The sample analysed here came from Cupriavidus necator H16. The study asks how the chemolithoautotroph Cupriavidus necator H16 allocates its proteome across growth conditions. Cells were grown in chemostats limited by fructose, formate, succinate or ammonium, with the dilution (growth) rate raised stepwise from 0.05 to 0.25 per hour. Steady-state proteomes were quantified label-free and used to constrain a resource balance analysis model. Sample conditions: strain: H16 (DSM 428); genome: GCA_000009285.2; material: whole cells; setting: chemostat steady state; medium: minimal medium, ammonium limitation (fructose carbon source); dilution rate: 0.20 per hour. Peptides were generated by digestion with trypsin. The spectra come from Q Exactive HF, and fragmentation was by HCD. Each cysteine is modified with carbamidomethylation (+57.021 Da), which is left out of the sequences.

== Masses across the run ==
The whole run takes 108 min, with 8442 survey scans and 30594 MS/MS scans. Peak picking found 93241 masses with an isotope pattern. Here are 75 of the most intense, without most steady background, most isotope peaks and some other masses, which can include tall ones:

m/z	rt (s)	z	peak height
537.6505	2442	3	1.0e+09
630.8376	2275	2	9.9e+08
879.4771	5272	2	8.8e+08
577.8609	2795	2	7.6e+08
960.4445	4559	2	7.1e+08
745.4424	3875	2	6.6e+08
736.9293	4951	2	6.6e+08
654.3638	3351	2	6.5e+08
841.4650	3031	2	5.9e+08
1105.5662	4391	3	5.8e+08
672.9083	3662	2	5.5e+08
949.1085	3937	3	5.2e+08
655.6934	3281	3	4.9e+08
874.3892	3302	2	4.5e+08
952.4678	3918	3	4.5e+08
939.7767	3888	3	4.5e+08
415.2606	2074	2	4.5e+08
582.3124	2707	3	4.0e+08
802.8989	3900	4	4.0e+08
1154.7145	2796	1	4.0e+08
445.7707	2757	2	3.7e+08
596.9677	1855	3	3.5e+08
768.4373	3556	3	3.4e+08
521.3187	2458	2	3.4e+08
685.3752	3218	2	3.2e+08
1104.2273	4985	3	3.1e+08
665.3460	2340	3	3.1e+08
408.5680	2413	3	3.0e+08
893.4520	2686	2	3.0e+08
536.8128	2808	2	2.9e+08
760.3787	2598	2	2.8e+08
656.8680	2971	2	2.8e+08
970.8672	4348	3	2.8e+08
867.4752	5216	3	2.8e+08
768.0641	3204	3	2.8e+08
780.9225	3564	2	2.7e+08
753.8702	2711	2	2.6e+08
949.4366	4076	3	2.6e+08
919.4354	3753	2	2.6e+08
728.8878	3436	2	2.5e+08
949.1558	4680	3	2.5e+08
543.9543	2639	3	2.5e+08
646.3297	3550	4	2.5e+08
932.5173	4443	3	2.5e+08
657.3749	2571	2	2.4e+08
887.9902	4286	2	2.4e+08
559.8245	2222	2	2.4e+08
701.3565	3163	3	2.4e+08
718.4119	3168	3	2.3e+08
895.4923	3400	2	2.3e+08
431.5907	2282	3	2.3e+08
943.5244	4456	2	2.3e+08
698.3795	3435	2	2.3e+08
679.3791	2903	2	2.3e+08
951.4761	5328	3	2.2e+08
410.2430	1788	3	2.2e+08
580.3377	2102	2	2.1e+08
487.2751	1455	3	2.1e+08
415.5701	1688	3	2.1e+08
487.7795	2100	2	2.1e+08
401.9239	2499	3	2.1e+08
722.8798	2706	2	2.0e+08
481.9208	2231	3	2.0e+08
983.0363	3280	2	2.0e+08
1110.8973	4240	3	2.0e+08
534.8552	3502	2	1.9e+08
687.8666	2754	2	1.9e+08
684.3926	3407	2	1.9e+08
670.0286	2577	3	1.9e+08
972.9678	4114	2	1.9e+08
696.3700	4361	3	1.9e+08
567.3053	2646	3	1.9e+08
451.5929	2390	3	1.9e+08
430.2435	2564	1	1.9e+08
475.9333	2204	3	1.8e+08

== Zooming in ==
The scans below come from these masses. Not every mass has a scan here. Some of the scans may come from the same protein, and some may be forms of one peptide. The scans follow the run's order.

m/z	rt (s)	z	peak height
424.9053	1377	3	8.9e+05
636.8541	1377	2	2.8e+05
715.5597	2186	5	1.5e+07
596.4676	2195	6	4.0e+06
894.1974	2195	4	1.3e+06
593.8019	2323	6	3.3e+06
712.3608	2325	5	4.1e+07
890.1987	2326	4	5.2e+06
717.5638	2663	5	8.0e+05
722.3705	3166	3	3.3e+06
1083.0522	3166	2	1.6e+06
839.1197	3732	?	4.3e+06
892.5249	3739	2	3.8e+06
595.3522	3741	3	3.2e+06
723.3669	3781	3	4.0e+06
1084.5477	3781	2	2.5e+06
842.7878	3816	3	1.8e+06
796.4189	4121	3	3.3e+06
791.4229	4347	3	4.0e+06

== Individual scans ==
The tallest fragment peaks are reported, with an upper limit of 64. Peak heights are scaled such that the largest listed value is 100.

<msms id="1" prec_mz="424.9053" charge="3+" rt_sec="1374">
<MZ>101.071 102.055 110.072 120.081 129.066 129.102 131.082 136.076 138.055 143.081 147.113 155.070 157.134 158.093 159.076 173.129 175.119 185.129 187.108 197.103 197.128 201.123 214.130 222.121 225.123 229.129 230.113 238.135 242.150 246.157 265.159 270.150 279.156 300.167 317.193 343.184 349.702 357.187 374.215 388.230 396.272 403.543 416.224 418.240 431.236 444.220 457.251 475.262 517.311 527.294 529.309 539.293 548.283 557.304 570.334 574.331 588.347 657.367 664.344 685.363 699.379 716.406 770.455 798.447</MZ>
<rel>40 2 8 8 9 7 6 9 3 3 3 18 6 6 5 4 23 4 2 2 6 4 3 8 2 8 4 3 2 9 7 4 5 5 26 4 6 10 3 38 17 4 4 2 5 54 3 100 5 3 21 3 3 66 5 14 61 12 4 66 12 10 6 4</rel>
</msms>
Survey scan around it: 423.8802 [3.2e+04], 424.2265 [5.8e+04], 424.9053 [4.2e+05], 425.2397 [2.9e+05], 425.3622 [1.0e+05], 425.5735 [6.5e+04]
Peak assignments: Q immonium 101.071, E immonium 102.055, SA-CO internal 131.082, AA internal 143.081, y1-NH3+ 158.093, SA internal 159.076, SL-CO internal 173.129, y1+ 175.119, SL internal 201.123, y2-NH3+ 229.129, SAA internal 230.113, y5++ 238.135, LQ internal 242.150, y2+ 246.157, b5-H2O++ 270.150, b5++ 279.156, y3-NH3+ 300.167, y3+ 317.193, b6++ 343.184, y7-H2O++ 349.702, b3+ 357.187, y4+ 388.230, a4+ 416.224, b4+ 444.220, y5-H2O+ 457.251, y5+ 475.262, a5+ 529.309, b5-H2O+ 539.293, b5+ 557.304, y6-H2O+ 570.334, y6+ 588.347, a6+ 657.367, b6+ 685.363, y7-NH3+ 699.379, y7+ 716.406, a7+ 770.455, b7+ 798.447
Top hit: RAESLQLSAAAR
Estimated probability: 0.99
Runners-up: n/a
Source protein: NADH-quinone oxidoreductase (nuoG, Q0KCS4)

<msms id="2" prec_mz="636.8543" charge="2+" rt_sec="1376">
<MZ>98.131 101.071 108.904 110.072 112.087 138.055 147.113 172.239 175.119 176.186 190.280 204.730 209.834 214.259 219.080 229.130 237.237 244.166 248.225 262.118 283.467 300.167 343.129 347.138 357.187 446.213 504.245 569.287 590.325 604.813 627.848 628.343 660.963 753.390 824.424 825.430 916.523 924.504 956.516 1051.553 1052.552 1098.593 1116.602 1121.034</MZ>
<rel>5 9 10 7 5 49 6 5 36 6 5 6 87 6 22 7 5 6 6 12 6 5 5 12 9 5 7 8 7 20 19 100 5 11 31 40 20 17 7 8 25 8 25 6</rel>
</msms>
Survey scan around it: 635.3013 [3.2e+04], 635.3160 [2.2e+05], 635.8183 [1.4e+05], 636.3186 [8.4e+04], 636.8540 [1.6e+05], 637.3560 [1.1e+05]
Peak assignments: Q immonium 101.071, R-NH3 immonium 112.087, y1+ 175.119, y2-NH3+ 229.130, y3-NH3+ 300.167, b3+ 357.187, prec-H2O++ 627.848, prec-NH3++ 628.343, y9+ 916.523, b9+ 956.516, b11+ 1098.593, y11+ 1116.602
Top hit: RAESLQLSAAAR
Estimated probability: 0.90
Runners-up: n/a
Source protein: NADH-quinone oxidoreductase (nuoG, Q0KCS4)
Apparently also in the isolation window: AM[Oxidation]QVAYTATAAR [z=2] - b2+ 219.080, b3+ 347.138, y6+ 590.325, y7+ 753.390, y8+ 824.424, y10+ 1051.553

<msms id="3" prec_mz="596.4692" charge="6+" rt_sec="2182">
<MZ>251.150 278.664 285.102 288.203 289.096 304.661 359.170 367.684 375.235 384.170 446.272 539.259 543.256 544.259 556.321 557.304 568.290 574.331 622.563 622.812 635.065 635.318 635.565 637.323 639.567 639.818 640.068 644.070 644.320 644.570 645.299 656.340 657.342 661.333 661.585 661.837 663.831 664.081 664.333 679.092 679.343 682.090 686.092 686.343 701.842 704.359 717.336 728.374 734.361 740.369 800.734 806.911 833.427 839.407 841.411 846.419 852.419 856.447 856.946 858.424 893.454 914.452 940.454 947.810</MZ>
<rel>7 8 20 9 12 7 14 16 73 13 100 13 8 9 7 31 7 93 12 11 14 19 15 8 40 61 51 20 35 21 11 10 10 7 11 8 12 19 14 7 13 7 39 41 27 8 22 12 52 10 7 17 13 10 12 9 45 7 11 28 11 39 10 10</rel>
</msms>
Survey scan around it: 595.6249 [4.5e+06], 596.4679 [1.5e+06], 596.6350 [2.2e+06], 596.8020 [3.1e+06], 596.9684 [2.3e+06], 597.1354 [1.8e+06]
Peak assignments: LH internal 251.150, y5-H2O++ 278.664, b2+ 285.102, y2+ 288.203, CQ internal 289.096, y6-NH3++ 359.170, y6++ 367.684, y3+ 375.235, b3+ 384.170, y4+ 446.272, b10++ 539.259, y5-H2O+ 556.321, y5-NH3+ 557.304, b5+ 568.290, y5+ 574.331, b12++ 645.299, b13++ 701.842, y6-NH3+ 717.336, y6+ 734.361, y22+++ 800.734, b15++ 806.911, y7+ 833.427, b8+ 839.407, b16++ 856.447, b16++ M+1 856.946, b24+++ 858.424, b26+++ 914.452, b9+ 940.454
Top hit: HM[Oxidation]VLAAAETHPDIPIVLHQDHGSSPAVCQASIR
Estimated probability: 0.99
Runners-up: n/a
Source protein: Fructose-bisphosphate aldolase, plasmid (cbbAP, Q59101)

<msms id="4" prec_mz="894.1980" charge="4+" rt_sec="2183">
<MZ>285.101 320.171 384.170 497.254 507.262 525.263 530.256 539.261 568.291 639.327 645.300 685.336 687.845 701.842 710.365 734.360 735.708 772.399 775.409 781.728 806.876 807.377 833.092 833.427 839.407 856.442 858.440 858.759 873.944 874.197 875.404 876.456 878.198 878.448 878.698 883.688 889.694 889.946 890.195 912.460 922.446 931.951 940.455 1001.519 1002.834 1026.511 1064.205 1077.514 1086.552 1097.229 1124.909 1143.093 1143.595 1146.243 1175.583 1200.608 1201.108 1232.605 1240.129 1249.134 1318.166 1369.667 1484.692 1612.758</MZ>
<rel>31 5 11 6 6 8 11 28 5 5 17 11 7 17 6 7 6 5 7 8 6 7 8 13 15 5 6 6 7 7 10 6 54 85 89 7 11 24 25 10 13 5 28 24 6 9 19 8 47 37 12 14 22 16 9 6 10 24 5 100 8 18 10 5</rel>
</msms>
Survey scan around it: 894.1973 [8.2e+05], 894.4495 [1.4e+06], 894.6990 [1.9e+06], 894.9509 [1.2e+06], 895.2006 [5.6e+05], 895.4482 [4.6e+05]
The same neutral mass as scan 3, in a different charge state and at about the same time. Recurring here: that scan's b8+, b9+, b10++, b12++, b13++, b16++, y6+ and y7+.
Peak assignments: b2+ 285.101, b6++ 320.171, b3+ 384.170, b4+ 497.254, b10-H2O++ 530.256, b10++ 539.261, b5+ 568.291, b6+ 639.327, b12++ 645.300, y13++ 685.336, b13++ 701.842, b7+ 710.365, y6+ 734.360, b20+++ 735.708, b8-CH4SO+ 775.409, y15++ 806.876, y15++ M+1 807.377, y23+++ 833.092, y7+ 833.427, b8+ 839.407, b16++ 856.442, y16++ 875.404, b9-CH4SO+ 876.456, prec-CH4SO++++ 878.198, prec-CH4SO++++ M+1 878.448, prec-CH4SO++++ M+2 878.698, prec-H2O++++ 889.694, prec-NH3++++ 889.946, prec-NH3++++ M+1 890.195, y25+++ 912.460, b9-H2O+ 922.446, y17++ 931.951, b9+ 940.455, y9+ 1001.519, y28+++ 1002.834, y29+++ 1026.511, y30+++ 1064.205, b10+ 1077.514, y20++ 1086.552, y31+++ 1097.229, y21++ 1143.093, y21++ M+1 1143.595, y32+++ 1146.243, y11+ 1175.583, y22++ 1200.608, y22++ M+1 1201.108, y12+ 1232.605, y23-H2O++ 1240.129, y23++ 1249.134, y13+ 1369.667, y14+ 1484.692, y15+ 1612.758
Top hit: HM[Oxidation]VLAAAETHPDIPIVLHQDHGSSPAVCQASIR
Estimated probability: 0.99
Runners-up: n/a
Source protein: Fructose-bisphosphate aldolase, plasmid (cbbAP, Q59101)

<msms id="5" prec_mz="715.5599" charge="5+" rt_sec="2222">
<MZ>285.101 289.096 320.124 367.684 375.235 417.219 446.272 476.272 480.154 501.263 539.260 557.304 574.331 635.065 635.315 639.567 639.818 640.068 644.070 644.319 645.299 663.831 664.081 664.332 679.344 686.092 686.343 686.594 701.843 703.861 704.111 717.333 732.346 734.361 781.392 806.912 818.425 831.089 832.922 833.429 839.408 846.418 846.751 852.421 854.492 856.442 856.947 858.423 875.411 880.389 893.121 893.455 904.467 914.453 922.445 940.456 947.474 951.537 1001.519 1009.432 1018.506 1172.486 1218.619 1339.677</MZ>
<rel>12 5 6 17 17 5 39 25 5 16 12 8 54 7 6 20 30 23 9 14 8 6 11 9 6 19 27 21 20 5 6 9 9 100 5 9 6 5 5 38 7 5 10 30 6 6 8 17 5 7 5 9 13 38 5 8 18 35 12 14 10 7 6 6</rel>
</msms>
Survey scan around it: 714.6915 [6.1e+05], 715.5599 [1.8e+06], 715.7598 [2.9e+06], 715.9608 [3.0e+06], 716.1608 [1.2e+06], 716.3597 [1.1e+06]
Same neutral mass as scan 4, at another charge. The peaks in common include scan 4's b10++, b12++, b13++, b16++, y6+, y7+, y9+ and y16++.
Peak assignments: b2+ 285.101, CQ internal 289.096, y6++ 367.684, y3+ 375.235, y7++ 417.219, y4+ 446.272, y9++ 501.263, b10++ 539.260, y5-NH3+ 557.304, y5+ 574.331, b12++ 645.299, b13++ 701.843, y6-NH3+ 717.333, y6+ 734.361, b21+++ 781.392, b15++ 806.912, y7+ 833.429, b8+ 839.408, b16++ 856.442, b16++ M+1 856.947, b24+++ 858.423, y16++ 875.411, y8+ 904.467, b26+++ 914.453, b9-H2O+ 922.445, b9+ 940.456, b27+++ 947.474, y9+ 1001.519
Top hit: HM[Oxidation]VLAAAETHPDIPIVLHQDHGSSPAVCQASIR
Estimated probability: 0.99
Runners-up: n/a
Source protein: Fructose-bisphosphate aldolase, plasmid (cbbAP, Q59101)

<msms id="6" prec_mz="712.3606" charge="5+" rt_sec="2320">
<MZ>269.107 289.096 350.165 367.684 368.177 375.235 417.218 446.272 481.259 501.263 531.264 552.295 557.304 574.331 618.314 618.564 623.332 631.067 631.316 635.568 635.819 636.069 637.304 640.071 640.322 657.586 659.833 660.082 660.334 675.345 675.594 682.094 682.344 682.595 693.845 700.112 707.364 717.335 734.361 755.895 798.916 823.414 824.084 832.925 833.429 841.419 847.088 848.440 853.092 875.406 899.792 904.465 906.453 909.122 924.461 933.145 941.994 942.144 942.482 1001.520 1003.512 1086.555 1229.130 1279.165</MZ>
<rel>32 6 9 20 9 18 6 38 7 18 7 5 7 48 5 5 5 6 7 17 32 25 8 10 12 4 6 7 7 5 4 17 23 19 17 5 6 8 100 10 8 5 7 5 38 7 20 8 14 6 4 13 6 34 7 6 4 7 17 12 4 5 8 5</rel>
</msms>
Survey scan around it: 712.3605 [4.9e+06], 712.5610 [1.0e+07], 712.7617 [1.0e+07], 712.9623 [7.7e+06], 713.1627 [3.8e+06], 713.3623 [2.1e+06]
Against scan 4, the neutral mass is about 16.00 Da lighter. Recurring here: that scan's y6+, y7+, y9+, y16++ and y20++. Shifted by that mass: that scan's b2+ to 269.107, b3+ to 368.177, b4+ to 481.259, b5+ to 552.295, b6+ to 623.332.
Peak assignments: b2+ 269.107, CQ internal 289.096, b3-H2O+ 350.165, y6++ 367.684, b3+ 368.177, y3+ 375.235, y7++ 417.218, y4+ 446.272, b4+ 481.259, y9++ 501.263, b10++ 531.264, b5+ 552.295, y5-NH3+ 557.304, y5+ 574.331, b6+ 623.332, b12++ 637.304, b13++ 693.845, y6-NH3+ 717.335, y6+ 734.361, b15++ 798.916, b8+ 823.414, b23+++ 824.084, y7+ 833.429, b16++ 848.440, b24+++ 853.092, y16++ 875.406, y8+ 904.465, b9-H2O+ 906.453, b26+++ 909.122, b9+ 924.461, b27+++ 942.144, b27+++ M+1 942.482, y9+ 1001.520, y20++ 1086.555
Top hit: HMVLAAAETHPDIPIVLHQDHGSSPAVCQASIR
Estimated probability: 0.99
Runners-up: n/a
Source protein: Fructose-bisphosphate aldolase, plasmid (cbbAP, Q59101)

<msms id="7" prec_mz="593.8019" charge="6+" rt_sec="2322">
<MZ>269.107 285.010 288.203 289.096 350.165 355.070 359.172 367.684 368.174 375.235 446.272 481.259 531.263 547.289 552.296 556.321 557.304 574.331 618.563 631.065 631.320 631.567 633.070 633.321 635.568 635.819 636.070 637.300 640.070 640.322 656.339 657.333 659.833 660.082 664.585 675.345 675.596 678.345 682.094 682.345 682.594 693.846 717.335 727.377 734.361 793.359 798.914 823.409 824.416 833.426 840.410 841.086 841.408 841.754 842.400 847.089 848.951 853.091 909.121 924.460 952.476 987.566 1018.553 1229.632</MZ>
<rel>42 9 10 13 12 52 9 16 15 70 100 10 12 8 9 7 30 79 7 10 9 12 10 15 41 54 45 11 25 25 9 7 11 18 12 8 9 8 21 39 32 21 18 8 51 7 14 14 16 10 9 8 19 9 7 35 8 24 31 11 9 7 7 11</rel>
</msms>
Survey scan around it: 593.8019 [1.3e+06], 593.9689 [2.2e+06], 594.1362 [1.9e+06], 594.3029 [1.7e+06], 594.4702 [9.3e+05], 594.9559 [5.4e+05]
The same neutral mass as scan 6, in a different charge state and at about the same time. Shared peaks include scan 6's b24+++, b26+++, y3+, y4+, y5+, y6+, y6++ and y7+.
Peak assignments: b2+ 269.107, y2+ 288.203, CQ internal 289.096, b3-H2O+ 350.165, y6-NH3++ 359.172, y6++ 367.684, b3+ 368.174, y3+ 375.235, y4+ 446.272, b4+ 481.259, b10++ 531.263, b5+ 552.296, y5-H2O+ 556.321, y5-NH3+ 557.304, y5+ 574.331, b12++ 637.300, b13++ 693.846, y6-NH3+ 717.335, y6+ 734.361, b15++ 798.914, b8+ 823.409, y7+ 833.426, b24+++ 853.091, b26+++ 909.121, b9+ 924.460
Top hit: HMVLAAAETHPDIPIVLHQDHGSSPAVCQASIR
Estimated probability: 0.99
Runners-up: n/a
Source protein: Fructose-bisphosphate aldolase, plasmid (cbbAP, Q59101)

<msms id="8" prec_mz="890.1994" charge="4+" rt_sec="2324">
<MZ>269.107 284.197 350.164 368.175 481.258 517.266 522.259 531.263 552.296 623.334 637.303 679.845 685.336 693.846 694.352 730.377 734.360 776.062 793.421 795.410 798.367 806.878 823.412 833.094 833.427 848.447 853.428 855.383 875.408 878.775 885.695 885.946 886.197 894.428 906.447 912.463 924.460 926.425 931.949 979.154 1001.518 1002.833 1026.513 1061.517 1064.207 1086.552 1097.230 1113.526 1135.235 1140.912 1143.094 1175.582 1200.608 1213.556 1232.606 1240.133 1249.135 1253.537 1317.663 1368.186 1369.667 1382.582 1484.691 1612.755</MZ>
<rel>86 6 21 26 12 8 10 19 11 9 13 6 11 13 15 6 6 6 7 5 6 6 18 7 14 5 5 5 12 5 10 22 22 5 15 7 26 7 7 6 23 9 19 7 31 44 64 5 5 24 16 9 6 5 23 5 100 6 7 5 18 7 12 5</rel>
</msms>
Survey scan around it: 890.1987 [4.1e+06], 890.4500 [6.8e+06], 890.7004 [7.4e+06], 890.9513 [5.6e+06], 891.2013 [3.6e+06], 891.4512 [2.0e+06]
Same neutral mass as scan 7, in a different charge state and at about the same time. Shared peaks include scan 7's b5+, b8+, b9+, b10++, b12++, b13++, y6+ and y7+.
Peak assignments: b2+ 269.107, VLA internal 284.197, b3-H2O+ 350.164, b3+ 368.175, b4+ 481.258, b10-H2O++ 522.259, b10++ 531.263, b5+ 552.296, b6+ 623.334, b12++ 637.303, y13++ 685.336, b13++ 693.846, b13++ M+1 694.352, b20+++ 730.377, y6+ 734.360, b21+++ 776.062, y15-NH3++ 798.367, y15++ 806.878, b8+ 823.412, y23+++ 833.094, y7+ 833.427, b16++ 848.447, y16++ 875.408, y24+++ 878.775, prec-H2O++++ 885.695, prec-NH3++++ 885.946, prec-NH3++++ M+1 886.197, b9-H2O+ 906.447, y25+++ 912.463, b9+ 924.460, y17++ 931.949, y27+++ 979.154, y9+ 1001.518, y28+++ 1002.833, y29+++ 1026.513, b10+ 1061.517, y30+++ 1064.207, y20++ 1086.552, y31+++ 1097.230, y32+++ 1140.912, y21++ 1143.094, y11+ 1175.582, y22++ 1200.608, y12+ 1232.606, y23-H2O++ 1240.133, y23++ 1249.135, y24++ 1317.663, y25++ 1368.186, y13+ 1369.667, y14+ 1484.691, y15+ 1612.755
Top hit: HMVLAAAETHPDIPIVLHQDHGSSPAVCQASIR
Estimated probability: 0.99
Runners-up: n/a
Source protein: Fructose-bisphosphate aldolase, plasmid (cbbAP, Q59101)

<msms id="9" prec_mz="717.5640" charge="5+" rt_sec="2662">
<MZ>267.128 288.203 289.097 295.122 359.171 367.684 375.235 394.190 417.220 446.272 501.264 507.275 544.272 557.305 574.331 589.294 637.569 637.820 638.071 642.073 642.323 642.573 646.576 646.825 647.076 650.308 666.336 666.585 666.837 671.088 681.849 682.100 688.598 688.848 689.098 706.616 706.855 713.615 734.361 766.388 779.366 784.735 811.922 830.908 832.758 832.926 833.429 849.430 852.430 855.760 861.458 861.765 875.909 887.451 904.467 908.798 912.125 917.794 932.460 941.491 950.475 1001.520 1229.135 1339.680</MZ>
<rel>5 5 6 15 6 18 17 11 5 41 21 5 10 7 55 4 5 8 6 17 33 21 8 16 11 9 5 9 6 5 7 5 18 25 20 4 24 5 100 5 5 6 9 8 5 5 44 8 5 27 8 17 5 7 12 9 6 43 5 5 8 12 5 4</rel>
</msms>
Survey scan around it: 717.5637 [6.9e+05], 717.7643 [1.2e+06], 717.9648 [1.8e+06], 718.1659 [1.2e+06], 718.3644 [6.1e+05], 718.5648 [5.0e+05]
Compared with scan 8, the neutral mass is about 26.02 Da heavier. Recurring here: scan 8's y6+, y7+ and y9+. Moved by the same mass: that scan's b2+ to 295.122, b3+ to 394.190, b4+ to 507.275, b8+ to 849.430, b9+ to 950.475.
Peak assignments: a2+ 267.128, y2+ 288.203, CQ internal 289.097, b2+ 295.122, y6-NH3++ 359.171, y6++ 367.684, y3+ 375.235, b3+ 394.190, y7++ 417.220, y4+ 446.272, y9++ 501.264, b4+ 507.275, b10++ 544.272, y5-NH3+ 557.305, y5+ 574.331, b12++ 650.308, b13++ 706.855, y6+ 734.361, b21+++ 784.735, b15++ 811.922, b23+++ 832.758, y7+ 833.429, b8+ 849.430, b16++ 861.458, b24+++ 861.765, y8+ 904.467, b26+++ 917.794, b9-H2O+ 932.460, b9+ 950.475, y9+ 1001.520
Top hit: [Delta:H(2)C(2)]-HMVLAAAETHPDIPIVLHQDHGSSPAVCQASIR
Estimated probability: 0.80
Runners-up: n/a
Source protein: Fructose-bisphosphate aldolase, plasmid (cbbAP, Q59101), if the peptide is right

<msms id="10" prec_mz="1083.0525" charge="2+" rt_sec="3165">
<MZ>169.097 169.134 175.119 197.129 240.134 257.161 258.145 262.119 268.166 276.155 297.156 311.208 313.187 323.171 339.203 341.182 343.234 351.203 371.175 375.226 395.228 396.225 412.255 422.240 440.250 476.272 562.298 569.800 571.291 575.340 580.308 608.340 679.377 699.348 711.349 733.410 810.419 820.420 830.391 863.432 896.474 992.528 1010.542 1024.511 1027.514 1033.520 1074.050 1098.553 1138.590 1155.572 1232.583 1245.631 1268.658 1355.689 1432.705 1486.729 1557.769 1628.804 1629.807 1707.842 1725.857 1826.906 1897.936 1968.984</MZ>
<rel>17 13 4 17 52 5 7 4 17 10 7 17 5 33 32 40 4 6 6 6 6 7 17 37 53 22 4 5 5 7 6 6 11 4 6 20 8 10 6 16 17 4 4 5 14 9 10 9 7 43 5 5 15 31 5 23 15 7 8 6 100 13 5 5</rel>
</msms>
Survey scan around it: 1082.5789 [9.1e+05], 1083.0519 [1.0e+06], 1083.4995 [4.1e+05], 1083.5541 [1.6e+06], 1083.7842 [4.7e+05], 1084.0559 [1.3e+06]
Peak assignments: PA internal 169.097, a2+ 169.134, b2+ 197.129, PAA internal 240.134, y2-H2O+ 258.145, b3+ 268.166, y2+ 276.155, a4+ 311.208, b4+ 339.203, PAAT internal 341.182, PAAM internal 371.175, y3+ 375.226, a5+ 412.255, b5-H2O+ 422.240, b5+ 440.250, y4+ 476.272, PAAMSL internal 571.291, y5+ 575.340, b7+ 608.340, b8+ 679.377, y7+ 733.410, b9+ 810.419, y17++ 863.432, y8+ 896.474, b11-H2O+ 992.528, b11+ 1010.542, y21-H2O++ 1024.511, y9+ 1027.514, y21++ 1033.520, prec-H2O++ 1074.050, y10+ 1098.553, b13+ 1138.590, y11+ 1155.572, y12+ 1268.658, y13+ 1355.689, b15+ 1432.705, y14+ 1486.729, y15+ 1557.769, y16+ 1628.804, y16+ M+1 1629.807, y17-H2O+ 1707.842, y17+ 1725.857, y18+ 1826.906, y19+ 1897.936, y20+ 1968.984
Top hit: VPAATPAAMSLGAMYGTVTVEK
Estimated probability: 0.99
Runners-up: n/a
Source protein: NADH-quinone oxidoreductase (nuoG, Q0KCS4)

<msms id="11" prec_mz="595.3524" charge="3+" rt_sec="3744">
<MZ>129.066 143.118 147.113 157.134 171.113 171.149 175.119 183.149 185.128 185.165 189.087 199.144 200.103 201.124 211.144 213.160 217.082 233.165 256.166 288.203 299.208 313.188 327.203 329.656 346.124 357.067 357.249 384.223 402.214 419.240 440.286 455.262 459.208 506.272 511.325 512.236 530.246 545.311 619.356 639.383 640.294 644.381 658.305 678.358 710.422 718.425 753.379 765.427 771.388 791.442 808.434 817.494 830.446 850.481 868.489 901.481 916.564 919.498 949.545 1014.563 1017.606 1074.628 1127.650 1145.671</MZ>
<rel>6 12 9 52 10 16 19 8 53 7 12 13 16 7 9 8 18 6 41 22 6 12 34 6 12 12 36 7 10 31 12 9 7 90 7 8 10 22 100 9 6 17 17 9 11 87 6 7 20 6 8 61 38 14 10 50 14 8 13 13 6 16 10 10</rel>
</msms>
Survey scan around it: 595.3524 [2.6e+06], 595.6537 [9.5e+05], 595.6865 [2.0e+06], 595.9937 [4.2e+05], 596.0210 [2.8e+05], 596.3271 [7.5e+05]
Peak assignments: AG internal 129.066, a2+ 157.134, VV-CO internal 171.149, y1+ 175.119, b2+ 185.128, VL-CO internal 185.165, VV internal 199.144, AQ internal 200.103, TV internal 201.124, VL internal 213.160, b3+ 256.166, a4+ 299.208, LAQ internal 313.188, b4+ 327.203, ALAQ internal 384.223, y3-NH3+ 402.214, y3+ 419.240, b5+ 440.286, y4+ 506.272, b6+ 511.325, y5+ 619.356, b7+ 639.383, b8+ 710.422, y6+ 718.425, y7+ 817.494, b10-H2O+ 850.481, b10+ 868.489, y8+ 916.564, b11-H2O+ 949.545, y9+ 1017.606, y10+ 1074.628, y11-H2O+ 1127.650, y11+ 1145.671
Top hit: ALAALAQAGTVVVLSPFR
Estimated probability: 0.99
Runners-up: n/a
Source protein: NADH-quinone oxidoreductase (nuoG, Q0KCS4)

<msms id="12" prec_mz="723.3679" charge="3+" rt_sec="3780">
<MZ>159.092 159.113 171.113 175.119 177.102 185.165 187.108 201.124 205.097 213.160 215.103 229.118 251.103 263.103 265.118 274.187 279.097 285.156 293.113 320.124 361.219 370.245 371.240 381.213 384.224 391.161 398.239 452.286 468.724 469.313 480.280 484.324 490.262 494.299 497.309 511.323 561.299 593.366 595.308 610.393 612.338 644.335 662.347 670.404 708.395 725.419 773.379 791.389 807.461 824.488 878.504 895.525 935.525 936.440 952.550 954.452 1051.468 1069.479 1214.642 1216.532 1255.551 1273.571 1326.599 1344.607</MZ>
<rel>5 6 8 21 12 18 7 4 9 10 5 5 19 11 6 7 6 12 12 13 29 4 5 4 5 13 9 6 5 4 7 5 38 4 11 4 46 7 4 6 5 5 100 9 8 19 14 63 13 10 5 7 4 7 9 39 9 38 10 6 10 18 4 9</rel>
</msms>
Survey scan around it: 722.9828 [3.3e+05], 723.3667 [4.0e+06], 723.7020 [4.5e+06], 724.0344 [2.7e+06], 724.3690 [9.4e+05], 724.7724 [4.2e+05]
Peak assignments: SV-CO internal 159.113, LG internal 171.113, y1+ 175.119, GF-CO internal 177.102, a2+ 185.165, SV internal 187.108, LD-CO internal 201.124, GF internal 205.097, b2+ 213.160, DV internal 215.103, LD internal 229.118, DY-CO internal 251.103, FD internal 263.103, YE-CO internal 265.118, y2+ 274.187, DY internal 279.097, LGN internal 285.156, YE internal 293.113, GFD internal 320.124, y3+ 361.219, b4+ 384.224, AGFD internal 391.161, LGNL internal 398.239, y8-H2O++ 468.724, a5+ 469.313, b5-NH3+ 480.280, y4+ 490.262, b5+ 497.309, y5+ 561.299, b6-NH3+ 593.366, b6+ 610.393, y6-H2O+ 644.335, y6+ 662.347, b7-NH3+ 708.395, b7+ 725.419, y7-H2O+ 773.379, y7+ 791.389, b8-NH3+ 807.461, b8+ 824.488, b9-NH3+ 878.504, b9+ 895.525, b10-NH3+ 935.525, y8-H2O+ 936.440, b10+ 952.550, y8+ 954.452, y9-H2O+ 1051.468, y9+ 1069.479, b12+ 1214.642, y11-H2O+ 1255.551, y11+ 1273.571, y12-H2O+ 1326.599, y12+ 1344.607
Top hit: VLGNLLDVAGFDYETAESVR
Estimated probability: 0.99
Runners-up: n/a
Source protein: NADH-quinone oxidoreductase (nuoG, Q0KCS4)

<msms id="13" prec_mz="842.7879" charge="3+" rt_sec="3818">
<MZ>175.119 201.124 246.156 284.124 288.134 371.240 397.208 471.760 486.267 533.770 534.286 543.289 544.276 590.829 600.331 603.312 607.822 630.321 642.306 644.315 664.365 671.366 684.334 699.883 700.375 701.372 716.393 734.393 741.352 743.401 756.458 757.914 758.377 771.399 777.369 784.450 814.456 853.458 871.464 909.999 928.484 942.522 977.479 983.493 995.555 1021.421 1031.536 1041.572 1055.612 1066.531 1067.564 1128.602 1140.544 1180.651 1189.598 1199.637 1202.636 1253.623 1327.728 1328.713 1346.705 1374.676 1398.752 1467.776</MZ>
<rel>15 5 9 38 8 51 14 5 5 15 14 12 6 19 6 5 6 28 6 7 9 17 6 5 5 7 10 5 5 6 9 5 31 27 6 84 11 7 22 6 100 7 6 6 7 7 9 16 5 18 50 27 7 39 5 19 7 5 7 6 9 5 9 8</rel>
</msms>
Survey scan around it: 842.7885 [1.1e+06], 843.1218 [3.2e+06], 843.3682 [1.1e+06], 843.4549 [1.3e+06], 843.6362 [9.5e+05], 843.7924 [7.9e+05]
Peak assignments: y1+ 175.119, SL internal 201.124, PAD internal 284.124, y3+ 371.240, LPAD internal 397.208, y4+ 486.267, b10++ 534.286, y5+ 543.289, PADLF internal 544.276, b11++ 590.829, b5+ 600.331, y6+ 630.321, b12++ 664.365, b6+ 671.366, b13++ 699.883, b14-H2O++ 734.393, y7-NH3+ 741.352, b14++ 743.401, a7+ 756.458, y7+ 758.377, b7+ 784.450, y8-H2O+ 853.458, y8+ 871.464, y9+ 928.484, y10+ 1041.572, b10+ 1067.564, y11+ 1128.602, b11+ 1180.651, y12+ 1199.637, b12+ 1327.728, y13+ 1346.705, b13+ 1398.752, b14-H2O+ 1467.776
Top hit: RAMQIALPADLFASLGIQSGDPVR
Estimated probability: 0.99
Runners-up: n/a
Source protein: NADH-quinone oxidoreductase (nuoG, Q0KCS4)
Apparently also in the isolation window: VQRPLNYAIVDEVDSILIDEAR [z=3] - y2+ 246.156, y5+ 603.312, y6+ 716.393, b8+ 942.522, y9+ 1031.536, y12+ 1374.676

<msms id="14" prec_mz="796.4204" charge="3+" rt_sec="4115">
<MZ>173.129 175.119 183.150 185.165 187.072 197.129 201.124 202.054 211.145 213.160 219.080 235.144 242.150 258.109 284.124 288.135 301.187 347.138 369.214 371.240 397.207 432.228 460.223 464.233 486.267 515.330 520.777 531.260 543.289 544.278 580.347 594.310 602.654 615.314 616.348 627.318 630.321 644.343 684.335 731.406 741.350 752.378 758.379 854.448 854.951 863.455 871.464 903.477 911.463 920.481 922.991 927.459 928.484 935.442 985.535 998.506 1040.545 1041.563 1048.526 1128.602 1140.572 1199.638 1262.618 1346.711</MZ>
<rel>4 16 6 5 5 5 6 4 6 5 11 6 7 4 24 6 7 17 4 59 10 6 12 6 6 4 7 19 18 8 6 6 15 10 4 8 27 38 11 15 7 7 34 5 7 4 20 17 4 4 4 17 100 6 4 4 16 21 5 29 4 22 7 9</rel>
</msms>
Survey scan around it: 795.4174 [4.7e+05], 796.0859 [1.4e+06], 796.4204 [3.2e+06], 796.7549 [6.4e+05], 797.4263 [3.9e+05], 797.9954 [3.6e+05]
Peak assignments: SL-CO internal 173.129, y1+ 175.119, LP-CO internal 183.150, AD internal 187.072, PV internal 197.129, SL internal 201.124, LP internal 211.145, b2+ 219.080, QI internal 242.150, PAD internal 284.124, b3+ 347.138, y3+ 371.240, LPAD internal 397.207, a4+ 432.228, b4+ 460.223, y4+ 486.267, b5+ 531.260, y5+ 543.289, PADLF internal 544.278, b6-CH4SO+ 580.347, PADLFA internal 615.314, a6+ 616.348, b6-NH3+ 627.318, y6+ 630.321, b6+ 644.343, y7-NH3+ 741.350, y7+ 758.379, y8+ 871.464, y9-NH3+ 911.463, b9+ 927.459, y9+ 928.484, b10+ 1040.545, y10+ 1041.563, y11+ 1128.602, y12+ 1199.638, y13+ 1346.711
Top hit: AM[Oxidation]QIALPADLFASLGIQSGDPVR with an M+1 precursor
Estimated probability: 0.99
Runners-up: n/a
Source protein: NADH-quinone oxidoreductase (nuoG, Q0KCS4)

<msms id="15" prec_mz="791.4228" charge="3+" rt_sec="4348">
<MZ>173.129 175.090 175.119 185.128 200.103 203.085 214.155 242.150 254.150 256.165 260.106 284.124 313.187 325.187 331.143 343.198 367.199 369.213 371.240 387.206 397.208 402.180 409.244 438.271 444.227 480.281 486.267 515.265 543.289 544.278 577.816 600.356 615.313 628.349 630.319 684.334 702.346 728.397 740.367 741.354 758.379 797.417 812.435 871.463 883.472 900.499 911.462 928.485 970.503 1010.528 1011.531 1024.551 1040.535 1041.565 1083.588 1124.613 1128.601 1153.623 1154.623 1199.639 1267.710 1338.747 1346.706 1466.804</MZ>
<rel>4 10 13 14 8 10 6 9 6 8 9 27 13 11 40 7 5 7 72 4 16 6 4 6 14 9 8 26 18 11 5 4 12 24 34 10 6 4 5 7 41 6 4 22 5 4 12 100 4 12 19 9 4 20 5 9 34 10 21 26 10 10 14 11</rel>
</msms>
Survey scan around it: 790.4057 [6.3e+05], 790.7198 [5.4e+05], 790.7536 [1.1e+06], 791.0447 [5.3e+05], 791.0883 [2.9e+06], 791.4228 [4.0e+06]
Peak assignments: a2+ 175.090, y1+ 175.119, IA internal 185.128, b2+ 203.085, QI-CO internal 214.155, QI internal 242.150, MQ internal 260.106, PAD internal 284.124, QIA internal 313.187, b3+ 331.143, y3+ 371.240, LPAD internal 397.208, b4+ 444.227, y4+ 486.267, b5+ 515.265, y5+ 543.289, PADLF internal 544.278, a6+ 600.356, PADLFA internal 615.313, b6+ 628.349, y6+ 630.319, y7-H2O+ 740.367, y7-NH3+ 741.354, y7+ 758.379, y8+ 871.463, a9+ 883.472, b9+ 911.462, y9+ 928.485, b10+ 1024.551, y10+ 1041.565, y11+ 1128.601, y12+ 1199.639, y13+ 1346.706
Top hit: AMQIALPADLFASLGIQSGDPVR with an M+2 precursor
Estimated probability: 0.99
Runners-up: n/a
Source protein: NADH-quinone oxidoreductase (nuoG, Q0KCS4)

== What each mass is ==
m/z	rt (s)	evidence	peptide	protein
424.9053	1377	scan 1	RAESLQLSAAAR	nuoG
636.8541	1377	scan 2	RAESLQLSAAAR	nuoG
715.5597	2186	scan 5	HM[Oxidation]VLAAAETHPDIPIVLHQDHGSSPAVCQASIR	cbbAP
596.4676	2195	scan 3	HM[Oxidation]VLAAAETHPDIPIVLHQDHGSSPAVCQASIR	cbbAP
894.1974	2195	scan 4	HM[Oxidation]VLAAAETHPDIPIVLHQDHGSSPAVCQASIR	cbbAP
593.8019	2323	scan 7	HMVLAAAETHPDIPIVLHQDHGSSPAVCQASIR	cbbAP
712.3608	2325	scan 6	HMVLAAAETHPDIPIVLHQDHGSSPAVCQASIR	cbbAP
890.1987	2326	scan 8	HMVLAAAETHPDIPIVLHQDHGSSPAVCQASIR	cbbAP
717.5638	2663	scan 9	[Delta:H(2)C(2)]-HMVLAAAETHPDIPIVLHQDHGSSPAVCQASIR (uncertain)	cbbAP, if the peptide is right
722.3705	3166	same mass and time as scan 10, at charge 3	VPAATPAAMSLGAMYGTVTVEK	nuoG
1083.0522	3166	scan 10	VPAATPAAMSLGAMYGTVTVEK	nuoG
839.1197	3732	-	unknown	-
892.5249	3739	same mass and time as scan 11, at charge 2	ALAALAQAGTVVVLSPFR	nuoG
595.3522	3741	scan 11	ALAALAQAGTVVVLSPFR	nuoG
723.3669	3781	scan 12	VLGNLLDVAGFDYETAESVR	nuoG
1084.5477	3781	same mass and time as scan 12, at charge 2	VLGNLLDVAGFDYETAESVR	nuoG
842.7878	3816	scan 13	RAMQIALPADLFASLGIQSGDPVR	nuoG
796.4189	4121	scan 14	AM[Oxidation]QIALPADLFASLGIQSGDPVR with an M+1 precursor	nuoG
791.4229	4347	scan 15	AMQIALPADLFASLGIQSGDPVR with an M+2 precursor	nuoG

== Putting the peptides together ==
- Scans 1, 2, 10, 11, 12, 13, 14 and 15: 6 peptides of NADH-quinone oxidoreductase (nuoG, Q0KCS4). These scans cover residues 557-574, 627-646, 693-728 and 753-774 of its 788 residues.